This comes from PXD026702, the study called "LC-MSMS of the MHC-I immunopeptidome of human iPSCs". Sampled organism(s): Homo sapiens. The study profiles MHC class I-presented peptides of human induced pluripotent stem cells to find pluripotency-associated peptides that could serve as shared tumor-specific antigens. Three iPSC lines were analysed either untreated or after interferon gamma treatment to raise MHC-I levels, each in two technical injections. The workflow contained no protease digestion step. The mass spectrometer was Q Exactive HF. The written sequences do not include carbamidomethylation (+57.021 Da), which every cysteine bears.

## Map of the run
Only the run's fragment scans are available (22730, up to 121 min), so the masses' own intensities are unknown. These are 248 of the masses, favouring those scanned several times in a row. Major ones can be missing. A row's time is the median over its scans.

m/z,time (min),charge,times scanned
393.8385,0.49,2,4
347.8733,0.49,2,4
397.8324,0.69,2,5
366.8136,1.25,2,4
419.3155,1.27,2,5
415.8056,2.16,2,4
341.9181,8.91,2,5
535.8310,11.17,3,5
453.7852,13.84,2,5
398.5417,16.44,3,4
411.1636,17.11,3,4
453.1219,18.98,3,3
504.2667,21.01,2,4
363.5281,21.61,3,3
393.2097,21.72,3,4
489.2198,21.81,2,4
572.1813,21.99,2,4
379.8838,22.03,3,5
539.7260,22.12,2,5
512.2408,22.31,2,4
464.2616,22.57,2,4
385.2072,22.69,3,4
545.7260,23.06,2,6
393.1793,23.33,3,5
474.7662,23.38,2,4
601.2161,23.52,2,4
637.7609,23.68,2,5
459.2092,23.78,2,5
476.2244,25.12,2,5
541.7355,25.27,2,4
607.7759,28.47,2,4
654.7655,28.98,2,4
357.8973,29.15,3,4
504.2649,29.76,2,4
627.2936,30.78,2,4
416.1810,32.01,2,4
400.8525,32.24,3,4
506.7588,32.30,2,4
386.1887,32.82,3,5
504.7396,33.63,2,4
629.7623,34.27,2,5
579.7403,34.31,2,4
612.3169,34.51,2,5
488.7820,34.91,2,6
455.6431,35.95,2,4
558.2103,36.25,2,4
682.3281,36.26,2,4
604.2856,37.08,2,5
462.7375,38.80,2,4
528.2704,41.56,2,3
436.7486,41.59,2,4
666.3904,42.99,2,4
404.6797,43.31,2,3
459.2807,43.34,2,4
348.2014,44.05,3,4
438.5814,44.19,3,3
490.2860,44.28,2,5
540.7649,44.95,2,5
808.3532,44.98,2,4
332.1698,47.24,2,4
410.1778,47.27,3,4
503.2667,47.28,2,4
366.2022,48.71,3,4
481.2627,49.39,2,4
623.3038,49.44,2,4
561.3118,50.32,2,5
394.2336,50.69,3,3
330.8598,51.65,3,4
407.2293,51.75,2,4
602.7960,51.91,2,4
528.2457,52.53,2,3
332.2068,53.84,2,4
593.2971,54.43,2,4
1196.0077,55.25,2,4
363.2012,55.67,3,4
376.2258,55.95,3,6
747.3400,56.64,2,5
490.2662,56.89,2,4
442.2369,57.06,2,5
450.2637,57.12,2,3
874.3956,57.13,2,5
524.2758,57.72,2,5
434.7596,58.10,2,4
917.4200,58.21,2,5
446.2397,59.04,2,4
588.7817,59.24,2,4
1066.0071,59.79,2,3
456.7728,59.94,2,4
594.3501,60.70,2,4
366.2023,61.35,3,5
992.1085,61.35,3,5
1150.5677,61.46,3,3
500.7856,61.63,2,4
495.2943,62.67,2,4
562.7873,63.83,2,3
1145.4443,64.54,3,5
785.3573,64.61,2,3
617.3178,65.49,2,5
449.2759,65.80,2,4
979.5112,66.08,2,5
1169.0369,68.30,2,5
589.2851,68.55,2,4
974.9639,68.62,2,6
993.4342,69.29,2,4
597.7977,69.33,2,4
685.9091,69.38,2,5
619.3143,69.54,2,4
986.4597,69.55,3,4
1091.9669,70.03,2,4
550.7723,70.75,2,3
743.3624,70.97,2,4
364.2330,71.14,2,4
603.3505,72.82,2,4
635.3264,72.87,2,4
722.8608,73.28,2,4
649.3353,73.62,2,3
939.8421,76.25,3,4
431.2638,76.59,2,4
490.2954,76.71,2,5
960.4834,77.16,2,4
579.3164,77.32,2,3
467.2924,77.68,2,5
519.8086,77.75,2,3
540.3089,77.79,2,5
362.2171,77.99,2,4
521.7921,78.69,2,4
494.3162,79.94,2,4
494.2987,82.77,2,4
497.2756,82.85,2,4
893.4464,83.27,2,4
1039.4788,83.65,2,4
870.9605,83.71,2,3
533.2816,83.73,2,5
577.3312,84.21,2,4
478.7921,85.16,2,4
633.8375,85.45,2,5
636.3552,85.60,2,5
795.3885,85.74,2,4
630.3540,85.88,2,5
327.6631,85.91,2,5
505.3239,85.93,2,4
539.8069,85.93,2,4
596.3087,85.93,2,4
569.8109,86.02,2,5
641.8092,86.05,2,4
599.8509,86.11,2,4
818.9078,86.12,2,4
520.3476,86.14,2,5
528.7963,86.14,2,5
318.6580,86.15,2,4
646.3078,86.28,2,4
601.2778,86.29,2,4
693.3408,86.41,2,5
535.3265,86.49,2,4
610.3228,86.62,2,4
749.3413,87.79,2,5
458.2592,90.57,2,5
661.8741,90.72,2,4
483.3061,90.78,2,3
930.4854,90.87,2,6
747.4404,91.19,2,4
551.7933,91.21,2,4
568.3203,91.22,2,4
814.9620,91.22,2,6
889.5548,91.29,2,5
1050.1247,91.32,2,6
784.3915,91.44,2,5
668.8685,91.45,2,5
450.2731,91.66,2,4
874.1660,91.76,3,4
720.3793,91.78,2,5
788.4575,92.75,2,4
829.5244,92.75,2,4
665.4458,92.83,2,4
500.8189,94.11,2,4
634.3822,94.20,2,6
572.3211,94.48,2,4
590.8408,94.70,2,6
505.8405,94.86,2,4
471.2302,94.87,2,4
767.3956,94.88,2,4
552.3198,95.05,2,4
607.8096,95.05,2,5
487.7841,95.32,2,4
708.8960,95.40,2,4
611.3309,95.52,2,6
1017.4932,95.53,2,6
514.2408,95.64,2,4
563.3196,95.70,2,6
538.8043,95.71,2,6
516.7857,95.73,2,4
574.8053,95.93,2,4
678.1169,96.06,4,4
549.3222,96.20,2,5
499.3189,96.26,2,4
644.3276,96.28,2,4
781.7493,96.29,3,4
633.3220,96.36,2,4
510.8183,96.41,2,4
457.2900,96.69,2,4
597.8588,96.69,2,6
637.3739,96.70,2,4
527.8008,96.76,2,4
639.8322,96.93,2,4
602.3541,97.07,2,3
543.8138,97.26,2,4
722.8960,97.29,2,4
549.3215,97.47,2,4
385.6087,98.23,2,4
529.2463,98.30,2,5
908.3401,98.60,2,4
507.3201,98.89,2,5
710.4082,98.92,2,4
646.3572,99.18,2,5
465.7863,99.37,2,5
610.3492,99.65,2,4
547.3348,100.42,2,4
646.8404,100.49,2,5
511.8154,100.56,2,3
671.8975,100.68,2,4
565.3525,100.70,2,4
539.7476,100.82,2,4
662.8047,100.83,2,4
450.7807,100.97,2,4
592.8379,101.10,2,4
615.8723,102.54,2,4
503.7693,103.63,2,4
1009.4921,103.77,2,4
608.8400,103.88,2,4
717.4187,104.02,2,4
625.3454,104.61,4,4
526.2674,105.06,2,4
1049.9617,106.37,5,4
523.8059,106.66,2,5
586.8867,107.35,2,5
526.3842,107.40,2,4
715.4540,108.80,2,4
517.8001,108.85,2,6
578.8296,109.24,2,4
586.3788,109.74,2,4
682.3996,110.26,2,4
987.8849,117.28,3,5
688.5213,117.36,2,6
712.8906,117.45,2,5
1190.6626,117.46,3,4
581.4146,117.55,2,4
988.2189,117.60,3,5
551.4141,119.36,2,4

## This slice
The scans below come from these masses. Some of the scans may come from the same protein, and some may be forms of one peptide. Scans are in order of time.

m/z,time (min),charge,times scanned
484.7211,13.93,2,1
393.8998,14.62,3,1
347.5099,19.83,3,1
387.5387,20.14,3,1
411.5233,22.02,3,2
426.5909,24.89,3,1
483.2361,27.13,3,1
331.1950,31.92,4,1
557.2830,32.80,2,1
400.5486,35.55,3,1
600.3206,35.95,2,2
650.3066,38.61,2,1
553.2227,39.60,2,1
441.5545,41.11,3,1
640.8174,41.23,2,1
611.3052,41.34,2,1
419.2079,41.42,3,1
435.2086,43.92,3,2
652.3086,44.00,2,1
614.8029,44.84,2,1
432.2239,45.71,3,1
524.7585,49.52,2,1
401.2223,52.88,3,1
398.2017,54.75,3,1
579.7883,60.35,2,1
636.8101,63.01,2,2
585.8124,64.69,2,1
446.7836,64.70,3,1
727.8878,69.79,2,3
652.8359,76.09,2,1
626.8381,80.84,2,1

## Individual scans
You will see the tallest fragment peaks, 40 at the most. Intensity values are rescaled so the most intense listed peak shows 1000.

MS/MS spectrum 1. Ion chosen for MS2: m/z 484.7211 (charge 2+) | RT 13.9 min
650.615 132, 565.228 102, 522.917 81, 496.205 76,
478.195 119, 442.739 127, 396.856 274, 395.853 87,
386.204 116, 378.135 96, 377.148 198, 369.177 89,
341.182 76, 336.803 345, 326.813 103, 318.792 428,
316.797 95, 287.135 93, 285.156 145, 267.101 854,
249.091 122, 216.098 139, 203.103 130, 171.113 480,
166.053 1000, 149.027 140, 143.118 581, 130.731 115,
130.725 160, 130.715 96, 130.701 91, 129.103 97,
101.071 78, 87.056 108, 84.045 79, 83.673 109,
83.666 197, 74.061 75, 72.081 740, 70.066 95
Fragment matches: 166.053 is y1, 267.101 is y2, 72.081 is V immonium, 143.118 is a2, 171.113 is b2, 377.148 is y3-H2O, 285.156 is b3, 216.098 is internal-NT, 203.103 is y2-CH4SO, 249.091 is y2-H2O, 478.195 is y4-H2O, 386.204 is b4, 87.056 is N immonium, 565.228 is y5-H2O, 378.135 is y3-NH3, 287.135 is internal-ANT, 369.177 is b4-NH3, 84.045 is Q-NH3 immonium, 101.071 is Q immonium, 496.205 is y4, 74.061 is T immonium
Best hit: VANTSTQTM(+15.99) [almost certain]
Protein: Polyadenylate-binding protein 1 (PABPC1, P11940)

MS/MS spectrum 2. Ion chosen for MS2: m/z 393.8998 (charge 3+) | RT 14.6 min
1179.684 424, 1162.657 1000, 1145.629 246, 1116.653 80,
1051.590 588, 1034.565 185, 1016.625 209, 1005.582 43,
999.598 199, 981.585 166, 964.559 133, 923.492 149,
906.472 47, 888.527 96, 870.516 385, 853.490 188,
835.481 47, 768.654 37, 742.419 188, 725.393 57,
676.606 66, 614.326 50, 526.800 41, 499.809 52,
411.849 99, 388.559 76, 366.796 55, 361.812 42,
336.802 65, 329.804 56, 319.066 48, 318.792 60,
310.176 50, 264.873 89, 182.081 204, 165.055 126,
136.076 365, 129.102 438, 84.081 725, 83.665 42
Fragment matches: 84.081 is K-NH3 immonium, 1051.590 is y8, 129.102 is b2++, 1179.684 is parent, 870.516 is b7, 136.076 is Y immonium, 182.081 is y1, 853.490 is b7-NH3, 1034.565 is y8-NH3, 981.585 is b8-NH3, 923.492 is y7, 499.809 is b8++, 310.176 is y2, 906.472 is y7-NH3
Best hit: KKIRDTQKY [almost certain]
Protein: RNA exonuclease 4 (REXO4, Q9GZR2)

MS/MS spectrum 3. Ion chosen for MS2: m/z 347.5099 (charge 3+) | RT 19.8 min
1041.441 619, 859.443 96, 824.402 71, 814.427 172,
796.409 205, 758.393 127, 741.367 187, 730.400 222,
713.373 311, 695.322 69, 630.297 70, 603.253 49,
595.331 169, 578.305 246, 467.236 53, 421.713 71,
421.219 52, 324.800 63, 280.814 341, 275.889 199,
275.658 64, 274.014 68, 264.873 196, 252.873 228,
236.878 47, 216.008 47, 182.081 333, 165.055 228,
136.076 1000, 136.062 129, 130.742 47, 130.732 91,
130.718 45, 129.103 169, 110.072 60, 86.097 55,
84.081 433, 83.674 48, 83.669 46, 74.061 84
Fragment matches: 136.076 is Y immonium, 84.081 is K-NH3 immonium, 182.081 is y1, 578.305 is b6-NH3, 730.400 is a7, 741.367 is b7-NH3, 129.103 is b2++, 595.331 is b6, 758.393 is b7, 859.443 is b8, 74.061 is T immonium, 421.713 is b8-NH3++, 110.072 is H immonium, 421.219 is b8-H2O++
Best hit: KKSGGHYTY [almost certain]
Protein: Cystine/glutamate transporter (SLC7A11, Q9UPY5)

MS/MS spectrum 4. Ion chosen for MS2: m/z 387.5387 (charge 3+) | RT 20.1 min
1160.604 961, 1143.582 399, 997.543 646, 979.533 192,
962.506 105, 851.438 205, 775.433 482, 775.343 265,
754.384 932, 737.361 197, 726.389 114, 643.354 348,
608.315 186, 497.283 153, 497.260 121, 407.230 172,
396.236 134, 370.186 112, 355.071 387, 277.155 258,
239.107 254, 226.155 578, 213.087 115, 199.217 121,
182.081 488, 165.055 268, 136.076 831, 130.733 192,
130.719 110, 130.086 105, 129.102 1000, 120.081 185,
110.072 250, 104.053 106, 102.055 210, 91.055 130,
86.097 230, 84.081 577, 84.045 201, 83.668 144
Fragment matches: 1160.604 is parent, 754.384 is b6, 136.076 is Y immonium, 84.081 is K-NH3 immonium, 182.081 is y1, 102.055 is E immonium, 851.438 is b7, 84.045 is E-H2O immonium, 737.361 is b6-NH3, 979.533 is b8, 608.315 is b5-H2O, 407.230 is y3, 497.283 is b4, 726.389 is a6, 962.506 is b8-NH3
Best hit: RKPDEQPKY [highly likely]
Protein: Sodium channel protein type 8 subunit alpha (SCN8A, Q9UQD0)

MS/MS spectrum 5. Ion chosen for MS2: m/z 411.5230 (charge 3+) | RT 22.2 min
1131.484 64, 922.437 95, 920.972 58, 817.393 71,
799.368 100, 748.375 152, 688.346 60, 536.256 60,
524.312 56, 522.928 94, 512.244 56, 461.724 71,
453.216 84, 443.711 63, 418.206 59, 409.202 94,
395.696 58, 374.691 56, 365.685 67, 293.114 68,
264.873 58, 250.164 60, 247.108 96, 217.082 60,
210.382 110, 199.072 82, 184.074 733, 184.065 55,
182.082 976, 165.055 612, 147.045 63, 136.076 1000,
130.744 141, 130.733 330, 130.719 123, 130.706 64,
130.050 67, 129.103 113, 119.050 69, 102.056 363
Fragment matches: 136.076 is Y immonium, 182.082 is y1, 102.056 is E immonium, 748.375 is b6, 922.437 is b8, 409.202 is b7-H2O++, 199.072 is internal-ES-H2O, 461.724 is b8++, 817.393 is b7-H2O, 293.114 is y2-H2O, 365.685 is b6-H2O++, 217.082 is internal-ES, 418.206 is b7++, 374.691 is b6++
Best hit: RKYNGESSEY [highly likely]
Protein: Chromatin remodeling regulator CECR2 (CECR2, Q9BXF3)

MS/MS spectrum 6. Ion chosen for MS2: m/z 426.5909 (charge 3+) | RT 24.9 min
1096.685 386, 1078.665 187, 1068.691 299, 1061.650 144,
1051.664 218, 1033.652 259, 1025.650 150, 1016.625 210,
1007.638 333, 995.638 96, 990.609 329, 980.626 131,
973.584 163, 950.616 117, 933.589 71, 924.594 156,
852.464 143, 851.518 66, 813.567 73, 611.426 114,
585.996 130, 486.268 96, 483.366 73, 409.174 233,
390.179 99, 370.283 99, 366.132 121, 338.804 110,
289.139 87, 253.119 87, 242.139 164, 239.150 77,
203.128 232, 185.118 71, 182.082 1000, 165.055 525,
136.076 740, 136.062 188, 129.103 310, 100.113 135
Fragment matches: 182.082 is y1, 136.076 is Y immonium, 1096.685 is b10, 1007.638 is b9-H2O, 129.103 is b2++, 1068.691 is a10, 924.594 is b8, 1025.650 is b9, 611.426 is b5, 370.283 is b3, 253.119 is y2, 483.366 is b4
Best hit: KKILQKGQTAY [almost certain]
Protein: Zinc finger MYM-type protein 4 (ZMYM4, Q5VZL5) (or a close relative)

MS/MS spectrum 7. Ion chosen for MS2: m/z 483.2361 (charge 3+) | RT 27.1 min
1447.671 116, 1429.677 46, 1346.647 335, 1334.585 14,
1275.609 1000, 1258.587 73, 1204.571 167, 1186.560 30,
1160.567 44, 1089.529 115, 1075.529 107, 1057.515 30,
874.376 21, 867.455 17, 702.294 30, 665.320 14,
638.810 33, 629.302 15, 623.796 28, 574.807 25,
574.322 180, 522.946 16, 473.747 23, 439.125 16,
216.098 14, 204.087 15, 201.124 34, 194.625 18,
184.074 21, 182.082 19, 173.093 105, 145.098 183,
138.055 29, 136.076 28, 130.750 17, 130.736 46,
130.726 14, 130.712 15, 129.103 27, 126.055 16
Fragment matches: 1275.609 is y10, 1346.647 is y11, 145.098 is a2, 574.322 is y4, 1204.571 is y9, 1075.529 is y8, 173.093 is b2, 1258.587 is y10-NH3, 1057.515 is y8-H2O, 1186.560 is y9-H2O, 473.747 is y7++, 874.376 is b8, 629.302 is y10-H2O++
Best hit: TAAEEKEDGRRW [almost certain]
Protein: BCL2/adenovirus E1B 19 kDa protein-interacting protein 2 (BNIP2, Q12982)

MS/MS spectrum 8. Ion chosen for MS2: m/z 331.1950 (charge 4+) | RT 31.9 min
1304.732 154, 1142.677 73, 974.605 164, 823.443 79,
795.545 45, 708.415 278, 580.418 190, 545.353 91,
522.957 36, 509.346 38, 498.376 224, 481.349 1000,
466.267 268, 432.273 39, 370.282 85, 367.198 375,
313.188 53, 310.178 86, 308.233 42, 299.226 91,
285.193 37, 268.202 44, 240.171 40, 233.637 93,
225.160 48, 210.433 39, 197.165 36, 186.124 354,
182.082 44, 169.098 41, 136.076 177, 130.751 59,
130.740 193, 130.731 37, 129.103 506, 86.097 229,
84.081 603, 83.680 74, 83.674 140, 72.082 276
Fragment matches: 84.081 is K-NH3 immonium, 129.103 is b2++, 708.415 is y5, 86.097 is L/I immonium, 136.076 is Y immonium, 370.282 is b3, 823.443 is y6, 182.082 is y1, 240.171 is b2-NH3
Best hit: KKLEDIRTRY [almost certain]
Protein: Splicing factor 3B subunit 3 (SF3B3, Q15393)

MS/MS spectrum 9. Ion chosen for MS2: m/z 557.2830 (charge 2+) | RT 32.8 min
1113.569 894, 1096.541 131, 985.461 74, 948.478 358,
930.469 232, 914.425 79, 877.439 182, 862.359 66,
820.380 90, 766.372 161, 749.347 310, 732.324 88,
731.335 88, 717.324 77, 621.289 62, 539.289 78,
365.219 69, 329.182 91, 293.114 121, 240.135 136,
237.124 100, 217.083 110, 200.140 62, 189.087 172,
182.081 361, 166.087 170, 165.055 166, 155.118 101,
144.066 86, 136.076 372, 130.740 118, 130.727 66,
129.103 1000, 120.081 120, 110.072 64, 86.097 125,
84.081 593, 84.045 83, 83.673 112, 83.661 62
Fragment matches: 84.081 is K-NH3 immonium, 136.076 is Y immonium, 948.478 is b8, 749.347 is b6, 930.469 is b8-H2O, 877.439 is b7, 166.087 is y1, 120.081 is F immonium, 237.124 is y2, 731.335 is b6-H2O, 732.324 is b6-NH3, 84.045 is E-H2O immonium, 914.425 is y7, 985.461 is y8, 365.219 is y3, 621.289 is b5, 200.140 is b2
Best hit: KAYEEQKAF [almost certain]
Protein: Kinesin-like protein KIF18A (KIF18A, Q8NI77)

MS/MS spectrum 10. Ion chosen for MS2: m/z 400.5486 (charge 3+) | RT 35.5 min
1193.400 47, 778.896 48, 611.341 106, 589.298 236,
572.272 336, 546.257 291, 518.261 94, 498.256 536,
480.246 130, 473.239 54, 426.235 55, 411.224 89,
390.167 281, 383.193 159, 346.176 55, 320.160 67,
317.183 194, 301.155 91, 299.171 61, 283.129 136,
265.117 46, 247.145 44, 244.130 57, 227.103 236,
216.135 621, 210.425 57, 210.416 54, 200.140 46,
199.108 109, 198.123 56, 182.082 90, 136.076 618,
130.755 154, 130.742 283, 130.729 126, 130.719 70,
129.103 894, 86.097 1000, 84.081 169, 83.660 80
Fragment matches: 86.097 is L/I immonium, 216.135 is internal-SK, 136.076 is Y immonium, 498.256 is y4, 572.272 is b5-NH3, 390.167 is internal-PEY, 589.298 is b5, 227.103 is internal-PE, 317.183 is internal-SKT, 84.081 is K-NH3 immonium, 283.129 is y2, 480.246 is y4-H2O, 199.108 is internal-PE-CO, 611.341 is y5, 518.261 is internal-KPEY, 182.082 is y1, 411.224 is y3, 299.171 is internal-SKT-H2O, 198.123 is internal-SK-H2O, 426.235 is b4, 200.140 is b2, 265.117 is y2-H2O
Best hit: AKPEYISKTY [almost certain]
Protein: Nucleolar GTP-binding protein 2 (GNL2, Q13823)

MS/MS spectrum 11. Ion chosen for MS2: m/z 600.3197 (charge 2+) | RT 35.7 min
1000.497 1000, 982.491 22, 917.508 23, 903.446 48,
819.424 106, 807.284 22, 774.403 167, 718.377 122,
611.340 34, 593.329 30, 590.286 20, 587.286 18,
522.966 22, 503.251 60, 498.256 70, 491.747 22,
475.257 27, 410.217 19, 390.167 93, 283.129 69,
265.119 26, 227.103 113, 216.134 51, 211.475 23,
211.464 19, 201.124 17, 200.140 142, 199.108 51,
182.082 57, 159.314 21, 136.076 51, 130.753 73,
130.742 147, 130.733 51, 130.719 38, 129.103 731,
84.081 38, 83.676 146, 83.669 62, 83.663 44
The same neutral mass as scan 10, at another charge and at about the same time. Recurring here: scan 10's b2, y1, y2, y4 and y5.
Fragment matches: 1000.497 is y8, 774.403 is y6, 200.140 is b2, 718.377 is internal-PEYISK, 227.103 is internal-PE, 390.167 is internal-PEY, 498.256 is y4, 283.129 is y2, 503.251 is internal-PEYI, 182.082 is y1, 199.108 is internal-PE-CO, 136.076 is Y immonium, 216.134 is internal-SK, 903.446 is y7, 84.081 is K-NH3 immonium, 611.340 is y5, 593.329 is y5-H2O, 265.119 is y2-H2O, 917.508 is b8, 491.747 is y8-H2O++, 982.491 is y8-H2O, 590.286 is internal-PEYIS, 201.124 is internal-IS
Best hit: AKPEYISKTY [almost certain]
Protein: Nucleolar GTP-binding protein 2 (GNL2, Q13823)

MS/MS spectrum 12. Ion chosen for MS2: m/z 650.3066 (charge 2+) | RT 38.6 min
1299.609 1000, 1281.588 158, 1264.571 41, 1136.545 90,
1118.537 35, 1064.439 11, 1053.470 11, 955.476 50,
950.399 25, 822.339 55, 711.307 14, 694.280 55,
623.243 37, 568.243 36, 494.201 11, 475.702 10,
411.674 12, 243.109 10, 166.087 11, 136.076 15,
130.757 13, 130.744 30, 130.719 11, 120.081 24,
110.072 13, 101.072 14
Fragment matches: 694.280 is y6, 822.339 is y7, 623.243 is y5, 120.081 is F immonium, 494.201 is y4, 166.087 is y1
Best hit: TKTFQAEPCAF [highly likely]
Protein: Fibrous sheath-interacting protein 2 (FSIP2, Q5CZC0)

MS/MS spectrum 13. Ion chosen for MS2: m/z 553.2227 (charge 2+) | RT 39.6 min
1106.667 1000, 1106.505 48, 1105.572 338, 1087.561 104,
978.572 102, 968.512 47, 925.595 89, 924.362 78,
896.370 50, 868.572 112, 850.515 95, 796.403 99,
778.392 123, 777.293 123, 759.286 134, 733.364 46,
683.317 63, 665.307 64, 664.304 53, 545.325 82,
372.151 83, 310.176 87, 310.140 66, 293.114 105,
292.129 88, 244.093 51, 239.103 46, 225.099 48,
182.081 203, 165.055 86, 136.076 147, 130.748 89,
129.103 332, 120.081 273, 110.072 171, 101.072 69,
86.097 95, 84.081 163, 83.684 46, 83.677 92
Fragment matches: 120.081 is F immonium, 182.081 is y1, 136.076 is Y immonium, 759.286 is b8-H2O, 777.293 is b8, 924.362 is b9, 896.370 is a9
Best hit: RSDGCGGSFY [about even]
Protein: Huntingtin (HTT, P42858), if the peptide is right
Looks chimeric with: KQKRITLGY [z=2] - 239.103 is y2, 850.515 is y7, 868.572 is b7, 925.595 is b8, 978.572 is y8

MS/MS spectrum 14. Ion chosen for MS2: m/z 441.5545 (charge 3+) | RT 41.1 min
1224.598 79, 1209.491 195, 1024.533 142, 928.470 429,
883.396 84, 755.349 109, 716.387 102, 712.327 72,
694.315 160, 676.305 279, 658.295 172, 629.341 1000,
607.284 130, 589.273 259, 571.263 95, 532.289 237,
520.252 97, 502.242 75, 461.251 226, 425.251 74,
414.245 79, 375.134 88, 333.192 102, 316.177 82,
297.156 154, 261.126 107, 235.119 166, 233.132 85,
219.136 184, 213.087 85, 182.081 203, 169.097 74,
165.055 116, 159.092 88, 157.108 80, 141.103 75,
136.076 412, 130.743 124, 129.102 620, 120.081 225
Fragment matches: 629.341 is y6, 676.305 is b7-H2O, 589.273 is b6-H2O, 532.289 is y5, 461.251 is y4, 235.119 is b2, 694.315 is b7, 297.156 is internal-PAGA, 607.284 is b6, 333.192 is y2, 520.252 is b5, 159.092 is W immonium, 316.177 is b3-H2O, 141.103 is internal-PA-CO, 502.242 is b5-H2O, 169.097 is internal-PA, 425.251 is internal-PAGAK
Best hit: HPVADSSPAGAKW [almost certain]
Protein: BPTF-associated chromatin complex component 1 (BACC1, Q8IXM2)

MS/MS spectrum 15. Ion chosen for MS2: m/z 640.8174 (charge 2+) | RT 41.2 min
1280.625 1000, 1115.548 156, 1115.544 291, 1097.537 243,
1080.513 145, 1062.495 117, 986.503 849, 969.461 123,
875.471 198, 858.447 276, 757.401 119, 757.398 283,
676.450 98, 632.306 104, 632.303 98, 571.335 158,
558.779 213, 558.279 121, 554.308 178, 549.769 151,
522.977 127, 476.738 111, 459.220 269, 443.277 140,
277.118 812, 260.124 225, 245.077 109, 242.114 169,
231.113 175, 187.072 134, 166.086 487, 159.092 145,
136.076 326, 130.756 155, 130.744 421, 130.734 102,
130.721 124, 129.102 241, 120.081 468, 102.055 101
Fragment matches: 1280.625 is parent, 986.503 is b8, 277.118 is y2-H2O, 166.086 is y1, 120.081 is F immonium, 757.398 is b6, 858.447 is b7, 1097.537 is b9-H2O, 554.308 is b4-NH3, 571.335 is b4, 1115.548 is b9, 549.769 is b9-NH3++, 159.092 is W immonium, 443.277 is b3, 187.072 is internal-GE, 558.279 is b9++, 102.055 is E immonium, 632.303 is parent-NH3++
Best hit: KKWQGETQEF [almost certain]
Protein: Rho-related GTP-binding protein RhoN (RND2, P52198)

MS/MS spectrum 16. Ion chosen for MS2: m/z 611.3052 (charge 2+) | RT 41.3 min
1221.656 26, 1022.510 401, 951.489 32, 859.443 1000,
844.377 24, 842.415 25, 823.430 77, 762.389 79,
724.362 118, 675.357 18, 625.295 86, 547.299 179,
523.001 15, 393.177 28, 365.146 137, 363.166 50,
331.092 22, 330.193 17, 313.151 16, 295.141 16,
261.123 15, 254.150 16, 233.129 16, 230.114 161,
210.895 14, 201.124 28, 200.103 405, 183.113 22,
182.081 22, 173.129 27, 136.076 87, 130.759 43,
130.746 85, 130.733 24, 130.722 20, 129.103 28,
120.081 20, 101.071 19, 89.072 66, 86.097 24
Fragment matches: 859.443 is y7, 200.103 is b2, 1022.510 is y8, 547.299 is y4, 136.076 is Y immonium, 762.389 is y6, 363.166 is b3, 842.415 is y7-NH3, 120.081 is F immonium, 101.071 is Q immonium, 675.357 is y5, 295.141 is internal-PSQ-H2O, 233.129 is internal-YP-CO, 313.151 is internal-PSQ, 261.123 is internal-YP
Best hit: AQYPSQPQRF [almost certain]
Protein: Nuclear receptor subfamily 2 group F member 6 (NR2F6, P10588)
Looks chimeric with: VTAQVVGTERY [z=2] - 182.081 is y1, 201.124 is b2, 625.295 is y5, 724.362 is y6, 823.430 is y7, 951.489 is y8

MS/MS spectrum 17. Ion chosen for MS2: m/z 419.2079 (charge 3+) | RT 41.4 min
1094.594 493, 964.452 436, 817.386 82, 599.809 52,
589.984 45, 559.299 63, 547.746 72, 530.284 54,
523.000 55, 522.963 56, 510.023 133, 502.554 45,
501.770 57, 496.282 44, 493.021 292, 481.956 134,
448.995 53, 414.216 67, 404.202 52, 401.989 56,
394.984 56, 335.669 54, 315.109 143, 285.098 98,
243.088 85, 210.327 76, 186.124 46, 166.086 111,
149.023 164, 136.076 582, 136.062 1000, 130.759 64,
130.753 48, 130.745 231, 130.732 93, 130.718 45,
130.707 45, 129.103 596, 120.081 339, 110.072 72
Fragment matches: 136.076 is Y immonium, 964.452 is y8, 120.081 is F immonium, 166.086 is y1, 817.386 is y7, 110.072 is H immonium, 559.299 is y5, 335.669 is y6-H2O++
Best hit: YKFEEHGKAF [highly likely]
Protein: Zinc finger protein 107 (ZNF107, Q9UII5)

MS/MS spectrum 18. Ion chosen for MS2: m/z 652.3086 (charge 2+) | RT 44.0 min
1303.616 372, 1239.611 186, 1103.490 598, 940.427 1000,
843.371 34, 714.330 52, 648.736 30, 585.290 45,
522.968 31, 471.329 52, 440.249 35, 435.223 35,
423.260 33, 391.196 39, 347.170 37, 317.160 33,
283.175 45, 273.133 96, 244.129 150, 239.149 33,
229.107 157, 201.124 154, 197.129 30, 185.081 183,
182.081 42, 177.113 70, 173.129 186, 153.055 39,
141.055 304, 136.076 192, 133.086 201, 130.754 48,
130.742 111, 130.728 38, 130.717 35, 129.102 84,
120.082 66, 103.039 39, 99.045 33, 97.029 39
Fragment matches: 940.427 is y7, 1103.490 is y8, 136.076 is Y immonium, 173.129 is a2, 201.124 is b2, 714.330 is y5, 585.290 is y4, 843.371 is y6
Best hit: TVYPEEHSRW [almost certain]
Protein: Arginine/serine-rich protein 1 (RSRP1, Q9BUV0)

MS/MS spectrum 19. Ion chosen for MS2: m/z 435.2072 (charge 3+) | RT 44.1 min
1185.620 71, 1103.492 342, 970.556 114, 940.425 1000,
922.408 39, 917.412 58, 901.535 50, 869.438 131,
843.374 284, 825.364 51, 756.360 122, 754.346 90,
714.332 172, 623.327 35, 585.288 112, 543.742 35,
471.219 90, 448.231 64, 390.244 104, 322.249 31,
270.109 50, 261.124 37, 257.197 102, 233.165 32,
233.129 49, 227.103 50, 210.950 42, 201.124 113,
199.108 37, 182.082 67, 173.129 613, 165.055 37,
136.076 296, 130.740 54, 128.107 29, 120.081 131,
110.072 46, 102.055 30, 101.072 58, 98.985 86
The same neutral mass as scan 18, in a different charge state and at about the same time. The peaks in common include that scan's b2, y4, y5, y6, y7 and y8.
Fragment matches: 940.425 is y7, 173.129 is a2, 1103.492 is y8, 136.076 is Y immonium, 843.374 is y6, 714.332 is y5, 201.124 is b2, 585.288 is y4, 448.231 is y3, 825.364 is y6-H2O, 227.103 is internal-PE, 233.129 is internal-YP-CO, 110.072 is H immonium, 199.108 is internal-PE-CO, 261.124 is internal-YP, 543.742 is y8-NH3++, 102.055 is E immonium
Best hit: TVYPEEHSRW [almost certain]
Protein: Arginine/serine-rich protein 1 (RSRP1, Q9BUV0)

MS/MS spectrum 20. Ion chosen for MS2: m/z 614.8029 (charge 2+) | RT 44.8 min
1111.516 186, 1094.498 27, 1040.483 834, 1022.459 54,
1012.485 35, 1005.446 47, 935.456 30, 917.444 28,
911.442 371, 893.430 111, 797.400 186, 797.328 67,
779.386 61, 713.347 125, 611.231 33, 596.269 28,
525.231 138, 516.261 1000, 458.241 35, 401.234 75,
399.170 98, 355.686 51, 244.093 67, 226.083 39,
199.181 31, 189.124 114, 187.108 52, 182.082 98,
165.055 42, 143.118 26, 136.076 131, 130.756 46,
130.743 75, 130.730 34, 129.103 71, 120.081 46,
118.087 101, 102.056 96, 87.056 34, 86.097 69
Fragment matches: 516.261 is b4, 1040.483 is b9, 911.442 is b8, 797.400 is b7, 1111.516 is b10, 525.231 is internal-PPSNE, 713.347 is y7, 189.124 is y2, 893.430 is b8-H2O, 118.087 is y1, 102.056 is E immonium, 401.234 is b3, 86.097 is L/I immonium, 244.093 is internal-NE, 779.386 is b7-H2O, 355.686 is b6++, 226.083 is internal-NE-H2O, 1012.485 is a9, 87.056 is N immonium, 596.269 is internal-PPSNEA, 1094.498 is b10-NH3
Best hit: RLMDPPSNEAV [almost certain]
Protein: ATP-dependent DNA/RNA helicase DHX36 (DHX36, Q9H2U1)

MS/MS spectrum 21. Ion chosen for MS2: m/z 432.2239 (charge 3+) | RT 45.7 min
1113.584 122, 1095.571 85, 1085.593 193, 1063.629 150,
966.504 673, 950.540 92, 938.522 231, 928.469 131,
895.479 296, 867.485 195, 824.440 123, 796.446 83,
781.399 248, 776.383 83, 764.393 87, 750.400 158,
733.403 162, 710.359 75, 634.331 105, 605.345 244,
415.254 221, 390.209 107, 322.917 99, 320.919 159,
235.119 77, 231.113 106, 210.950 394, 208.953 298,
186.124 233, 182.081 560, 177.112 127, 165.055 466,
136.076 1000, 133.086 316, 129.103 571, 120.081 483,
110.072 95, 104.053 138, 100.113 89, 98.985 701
Fragment matches: 136.076 is Y immonium, 182.081 is y1, 120.081 is F immonium, 895.479 is b8, 186.124 is b2, 867.485 is a8, 1085.593 is a10, 824.440 is b7, 1113.584 is b10, 110.072 is H immonium, 1095.571 is b10-H2O, 796.446 is a7
Best hit: GKFKEPHAAFY [almost certain]
Protein: Protein kinase C gamma type (PRKCG, P05129)

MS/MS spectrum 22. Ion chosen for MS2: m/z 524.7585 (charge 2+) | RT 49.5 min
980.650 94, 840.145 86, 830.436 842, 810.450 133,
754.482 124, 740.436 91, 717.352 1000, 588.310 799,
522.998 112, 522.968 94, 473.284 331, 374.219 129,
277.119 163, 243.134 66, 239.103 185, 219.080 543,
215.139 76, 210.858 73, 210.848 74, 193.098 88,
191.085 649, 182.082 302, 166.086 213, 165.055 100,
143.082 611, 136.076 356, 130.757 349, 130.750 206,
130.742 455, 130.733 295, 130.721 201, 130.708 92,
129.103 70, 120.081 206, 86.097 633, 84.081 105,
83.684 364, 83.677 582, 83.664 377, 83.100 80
Fragment matches: 717.352 is y6, 830.436 is y7, 588.310 is y5, 191.085 is a2, 86.097 is L/I immonium, 219.080 is b2, 473.284 is y4, 374.219 is y3, 215.139 is internal-LE-CO, 243.134 is internal-LE
Best hit: SMLEDVQRA [almost certain]
Protein: RNA-binding protein 28 (RBM28, Q9NW13)

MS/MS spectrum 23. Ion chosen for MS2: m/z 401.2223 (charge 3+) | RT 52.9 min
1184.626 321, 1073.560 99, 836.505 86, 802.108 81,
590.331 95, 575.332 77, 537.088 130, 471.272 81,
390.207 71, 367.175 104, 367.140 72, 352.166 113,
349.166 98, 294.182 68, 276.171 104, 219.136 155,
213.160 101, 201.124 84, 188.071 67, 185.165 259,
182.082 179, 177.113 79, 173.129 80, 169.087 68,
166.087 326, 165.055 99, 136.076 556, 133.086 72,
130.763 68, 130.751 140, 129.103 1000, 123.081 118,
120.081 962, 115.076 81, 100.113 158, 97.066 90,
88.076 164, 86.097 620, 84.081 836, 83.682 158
Fragment matches: 129.103 is b2++, 120.081 is F immonium, 84.081 is K-NH3 immonium, 136.076 is Y immonium, 166.087 is y1, 276.171 is y2-H2O, 1073.560 is y8, 294.182 is y2
Best hit: KKFHGYFKF [almost certain]
Protein: Oxidized purine nucleoside triphosphate hydrolase (NUDT1, P36639)

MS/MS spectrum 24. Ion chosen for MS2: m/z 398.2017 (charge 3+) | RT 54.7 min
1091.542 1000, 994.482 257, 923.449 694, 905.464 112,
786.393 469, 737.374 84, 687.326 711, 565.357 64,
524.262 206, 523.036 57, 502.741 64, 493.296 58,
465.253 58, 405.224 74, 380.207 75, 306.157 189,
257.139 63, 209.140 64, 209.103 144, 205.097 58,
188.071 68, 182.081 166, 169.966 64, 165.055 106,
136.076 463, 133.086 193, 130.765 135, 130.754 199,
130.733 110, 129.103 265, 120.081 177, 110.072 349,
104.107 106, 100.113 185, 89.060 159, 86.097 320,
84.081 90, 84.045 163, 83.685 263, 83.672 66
Fragment matches: 1091.542 is y8, 687.326 is y4, 923.449 is y6, 786.393 is y5, 136.076 is Y immonium, 110.072 is H immonium, 994.482 is y7, 524.262 is y3, 306.157 is internal-PAH, 209.103 is internal-AH, 405.224 is internal-PAHV, 205.097 is y1
Best hit: TPAHVYYRW [almost certain]
Protein: U2 snRNP-associated SURP motif-containing protein (U2SURP, O15042)

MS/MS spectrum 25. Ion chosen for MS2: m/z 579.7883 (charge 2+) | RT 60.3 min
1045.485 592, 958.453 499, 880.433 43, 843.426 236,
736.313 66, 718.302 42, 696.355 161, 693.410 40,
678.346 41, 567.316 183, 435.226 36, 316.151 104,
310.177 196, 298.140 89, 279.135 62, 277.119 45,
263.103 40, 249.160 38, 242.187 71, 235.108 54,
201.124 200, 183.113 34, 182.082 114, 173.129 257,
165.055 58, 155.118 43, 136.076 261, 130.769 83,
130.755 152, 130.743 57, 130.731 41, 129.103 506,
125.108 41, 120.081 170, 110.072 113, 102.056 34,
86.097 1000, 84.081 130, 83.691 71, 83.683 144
Fragment matches: 86.097 is L/I immonium, 1045.485 is y9, 958.453 is y8, 136.076 is Y immonium, 173.129 is a2, 843.426 is y7, 201.124 is b2, 310.177 is y2, 567.316 is y5, 120.081 is F immonium, 696.355 is y6, 84.081 is K-NH3 immonium, 182.082 is y1, 316.151 is b3, 298.140 is b3-H2O, 242.187 is internal-LK, 736.313 is b7, 235.108 is internal-DF-CO, 277.119 is internal-FE, 718.302 is b7-H2O, 678.346 is y6-H2O, 263.103 is internal-DF, 183.113 is b2-H2O, 102.056 is E immonium
Best hit: LSDFESGLKY [almost certain]
Protein: Small subunit processome component 20 homolog (UTP20, O75691)

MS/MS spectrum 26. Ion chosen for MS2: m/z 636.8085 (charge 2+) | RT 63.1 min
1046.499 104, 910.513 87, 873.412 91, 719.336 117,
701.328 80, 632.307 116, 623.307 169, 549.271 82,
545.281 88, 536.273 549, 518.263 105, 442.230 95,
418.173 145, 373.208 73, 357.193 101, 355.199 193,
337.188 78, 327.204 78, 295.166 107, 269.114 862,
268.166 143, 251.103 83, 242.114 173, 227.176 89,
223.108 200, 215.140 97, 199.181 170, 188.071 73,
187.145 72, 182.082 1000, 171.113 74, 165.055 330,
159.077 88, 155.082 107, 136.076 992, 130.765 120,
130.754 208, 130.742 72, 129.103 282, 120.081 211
Fragment matches: 182.082 is y1, 136.076 is Y immonium, 269.114 is y2, 536.273 is y5, 355.199 is internal-SPGL, 242.114 is internal-SPG, 623.307 is y6, 418.173 is b5-H2O, 268.166 is internal-PGL, 719.336 is b8-H2O, 632.307 is b7-H2O, 155.082 is internal-PG, 518.263 is y5-H2O, 215.140 is internal-LT, 873.412 is b10-H2O, 159.077 is b2, 251.103 is y2-H2O, 549.271 is b6, 171.113 is internal-GL, 187.145 is internal-LT-CO
Best hit: SAYGGLTSPGLSY [almost certain]
Protein: Keratin, type II cytoskeletal 8 (KRT8, P05787) (or a close relative)

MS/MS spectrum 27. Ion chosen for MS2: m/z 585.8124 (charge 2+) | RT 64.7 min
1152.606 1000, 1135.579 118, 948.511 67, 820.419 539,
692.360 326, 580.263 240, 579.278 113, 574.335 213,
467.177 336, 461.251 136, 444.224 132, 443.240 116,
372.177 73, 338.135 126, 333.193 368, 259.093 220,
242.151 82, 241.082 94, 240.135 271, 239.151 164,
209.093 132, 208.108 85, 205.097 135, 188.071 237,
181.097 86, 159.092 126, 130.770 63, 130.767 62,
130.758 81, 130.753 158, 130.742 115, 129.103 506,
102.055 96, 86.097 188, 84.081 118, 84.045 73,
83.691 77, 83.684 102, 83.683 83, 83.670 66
Fragment matches: 820.419 is b7-H2O, 333.193 is y2, 467.177 is b4-NH3, 692.360 is b6-H2O, 580.263 is b5-NH3, 259.093 is internal-EE, 574.335 is y4, 86.097 is L/I immonium, 461.251 is y3, 205.097 is y1, 209.093 is b2-NH3, 444.224 is y3-NH3, 159.092 is W immonium, 338.135 is b3-NH3, 84.081 is K-NH3 immonium, 443.240 is y3-H2O, 579.278 is b5-H2O, 102.055 is E immonium, 241.082 is internal-EE-H2O, 208.108 is b2-H2O, 242.151 is internal-IQ, 84.045 is E-H2O immonium, 372.177 is internal-EEL, 948.511 is b8-H2O
Best hit: QPEELIQKW [almost certain]
Protein: Small subunit processome component 20 homolog (UTP20, O75691)

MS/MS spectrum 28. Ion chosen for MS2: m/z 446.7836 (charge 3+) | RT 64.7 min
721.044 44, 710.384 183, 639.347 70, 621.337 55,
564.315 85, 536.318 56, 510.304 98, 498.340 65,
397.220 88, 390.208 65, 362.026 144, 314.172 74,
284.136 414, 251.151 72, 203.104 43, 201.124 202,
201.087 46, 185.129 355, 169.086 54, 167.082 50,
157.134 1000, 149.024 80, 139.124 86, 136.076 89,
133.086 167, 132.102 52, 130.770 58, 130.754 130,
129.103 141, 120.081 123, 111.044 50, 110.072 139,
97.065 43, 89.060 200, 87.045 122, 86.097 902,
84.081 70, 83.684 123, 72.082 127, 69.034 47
Fragment matches: none
Best hit: unidentified

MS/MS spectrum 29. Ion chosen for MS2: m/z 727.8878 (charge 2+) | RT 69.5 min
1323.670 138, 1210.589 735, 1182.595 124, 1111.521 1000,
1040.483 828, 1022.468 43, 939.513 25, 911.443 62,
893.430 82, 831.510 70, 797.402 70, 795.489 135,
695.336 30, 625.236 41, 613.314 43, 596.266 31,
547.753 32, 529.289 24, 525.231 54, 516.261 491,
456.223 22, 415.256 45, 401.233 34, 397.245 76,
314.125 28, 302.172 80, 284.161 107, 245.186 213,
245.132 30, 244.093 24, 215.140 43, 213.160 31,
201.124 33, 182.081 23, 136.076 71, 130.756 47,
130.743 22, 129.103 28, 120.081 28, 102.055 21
Compared with scan 20, the neutral mass is about 226.17 Da heavier. Recurring here: that scan's b3, b4, b7, b8, b9 and b10. Moved by the same mass: scan 20's y7 to 939.513 (y9 here).
Fragment matches: 1111.521 is b10, 1040.483 is b9, 1210.589 is b11, 516.261 is b4, 245.186 is y2, 1323.670 is b12, 1182.595 is a11, 893.430 is b8-H2O, 797.402 is b7, 911.443 is b8, 525.231 is internal-PPSNE, 613.314 is b5, 1022.468 is b9-H2O, 401.233 is b3, 547.753 is b10-NH3++, 596.266 is internal-PPSNEA, 213.160 is internal-VL, 245.132 is internal-LM, 939.513 is y9, 244.093 is internal-NE, 456.223 is b8++, 102.055 is E immonium
Best hit: RLMDPPSNEAVLL [almost certain]
Protein: ATP-dependent DNA/RNA helicase DHX36 (DHX36, Q9H2U1)

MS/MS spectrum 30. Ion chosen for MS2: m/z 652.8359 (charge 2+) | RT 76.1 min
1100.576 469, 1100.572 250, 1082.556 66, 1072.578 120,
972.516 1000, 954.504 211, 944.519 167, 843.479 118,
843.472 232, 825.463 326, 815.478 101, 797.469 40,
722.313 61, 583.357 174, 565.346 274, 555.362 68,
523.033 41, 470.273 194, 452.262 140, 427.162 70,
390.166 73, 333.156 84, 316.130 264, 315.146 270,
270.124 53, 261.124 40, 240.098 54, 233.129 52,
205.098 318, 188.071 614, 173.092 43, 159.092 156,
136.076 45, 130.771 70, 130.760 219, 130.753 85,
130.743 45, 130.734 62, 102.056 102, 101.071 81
Fragment matches: 972.516 is b8, 825.463 is b7-H2O, 205.098 is y1, 565.346 is b5-H2O, 315.146 is y2-H2O, 316.130 is y2-NH3, 1100.572 is b9, 843.472 is b7, 954.504 is b8-H2O, 470.273 is b4, 583.357 is b5, 944.519 is a8, 159.092 is W immonium, 452.262 is b4-H2O, 1072.578 is a9, 102.056 is a1, 815.478 is a7, 333.156 is y2, 101.071 is Q immonium, 390.166 is internal-PYE, 555.362 is a5, 1082.556 is b9-H2O, 722.313 is y5, 233.129 is internal-PY-CO, 136.076 is Y immonium, 173.092 is a2, 261.124 is internal-PY
Best hit: EALRLPYEQW [almost certain]
Protein: 6-phosphofructo-2-kinase/fructose-2,6-bisphosphatase 3 (PFKFB3, Q16875)

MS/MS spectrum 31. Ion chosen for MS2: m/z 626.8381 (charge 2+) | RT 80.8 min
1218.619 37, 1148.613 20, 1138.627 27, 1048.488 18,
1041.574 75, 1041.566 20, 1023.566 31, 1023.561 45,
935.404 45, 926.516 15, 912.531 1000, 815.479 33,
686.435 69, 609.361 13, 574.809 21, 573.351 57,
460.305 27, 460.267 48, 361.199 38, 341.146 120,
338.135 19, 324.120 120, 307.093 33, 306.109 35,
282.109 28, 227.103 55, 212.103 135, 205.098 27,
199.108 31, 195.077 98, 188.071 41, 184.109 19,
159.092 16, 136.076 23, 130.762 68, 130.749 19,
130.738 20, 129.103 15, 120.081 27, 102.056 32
Fragment matches: 912.531 is y7, 212.103 is b2, 341.146 is b3, 324.120 is b3-NH3, 195.077 is b2-NH3, 1041.574 is y8, 686.435 is y5, 573.351 is y4, 227.103 is internal-PE, 460.267 is y3, 1023.561 is y8-H2O, 361.199 is y2, 815.479 is y6, 102.056 is E immonium, 199.108 is internal-PE-CO, 1138.627 is y9, 205.098 is y1, 184.109 is a2, 159.092 is W immonium
Best hit: NPEPELLVRW [almost certain]
Protein: Neutral alpha-glucosidase AB (GANAB, Q14697)

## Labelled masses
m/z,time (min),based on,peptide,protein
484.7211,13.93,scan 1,VANTSTQTM(+15.99),PABPC1
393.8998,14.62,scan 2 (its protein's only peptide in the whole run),KKIRDTQKY,REXO4 (rests on one peptide)
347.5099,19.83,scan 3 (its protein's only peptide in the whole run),KKSGGHYTY,SLC7A11 (rests on one peptide)
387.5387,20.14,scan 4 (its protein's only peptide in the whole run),RKPDEQPKY,SCN8A (rests on one peptide)
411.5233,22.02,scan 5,RKYNGESSEY,CECR2
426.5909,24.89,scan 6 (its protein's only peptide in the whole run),KKILQKGQTAY,ZMYM4 (or a close relative) (rests on one peptide)
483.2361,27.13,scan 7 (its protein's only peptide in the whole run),TAAEEKEDGRRW,BNIP2 (rests on one peptide)
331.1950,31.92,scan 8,KKLEDIRTRY,SF3B3
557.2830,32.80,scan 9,KAYEEQKAF,KIF18A
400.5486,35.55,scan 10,AKPEYISKTY,GNL2
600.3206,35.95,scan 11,AKPEYISKTY,GNL2
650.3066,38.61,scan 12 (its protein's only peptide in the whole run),TKTFQAEPCAF,FSIP2 (rests on one peptide)
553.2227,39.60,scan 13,RSDGCGGSFY (uncertain),"HTT, if the peptide is right"
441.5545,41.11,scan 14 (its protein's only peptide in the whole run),HPVADSSPAGAKW,BACC1 (rests on one peptide)
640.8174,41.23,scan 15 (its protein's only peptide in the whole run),KKWQGETQEF,RND2 (rests on one peptide)
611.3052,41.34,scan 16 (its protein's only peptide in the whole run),AQYPSQPQRF,NR2F6 (rests on one peptide)
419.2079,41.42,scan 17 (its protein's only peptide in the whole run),YKFEEHGKAF,ZNF107 (rests on one peptide)
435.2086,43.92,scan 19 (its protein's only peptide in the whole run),TVYPEEHSRW,RSRP1 (rests on one peptide)
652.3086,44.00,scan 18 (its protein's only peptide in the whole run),TVYPEEHSRW,RSRP1 (rests on one peptide)
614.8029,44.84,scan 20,RLMDPPSNEAV,DHX36
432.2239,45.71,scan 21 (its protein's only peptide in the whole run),GKFKEPHAAFY,PRKCG (rests on one peptide)
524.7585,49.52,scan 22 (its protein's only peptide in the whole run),SMLEDVQRA,RBM28 (rests on one peptide)
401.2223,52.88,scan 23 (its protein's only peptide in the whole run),KKFHGYFKF,NUDT1 (rests on one peptide)
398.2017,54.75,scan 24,TPAHVYYRW,U2SURP
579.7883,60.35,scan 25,LSDFESGLKY,UTP20
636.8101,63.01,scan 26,SAYGGLTSPGLSY,KRT8 (or a close relative)
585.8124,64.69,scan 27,QPEELIQKW,UTP20
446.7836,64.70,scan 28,unlabelled,-
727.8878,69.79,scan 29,RLMDPPSNEAVLL,DHX36
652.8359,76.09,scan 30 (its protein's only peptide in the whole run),EALRLPYEQW,PFKFB3 (rests on one peptide)
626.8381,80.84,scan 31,NPEPELLVRW,GANAB

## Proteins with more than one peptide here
- Scans 20 and 29: 2 peptides of ATP-dependent DNA/RNA helicase DHX36 (DHX36, Q9H2U1). These scans cover residues 657-669 of its 1008 residues.
- Scans 25 and 27: 2 peptides of Small subunit processome component 20 homolog (UTP20, O75691). These scans cover residues 1417-1426 and 2495-2503 of its 2785 residues.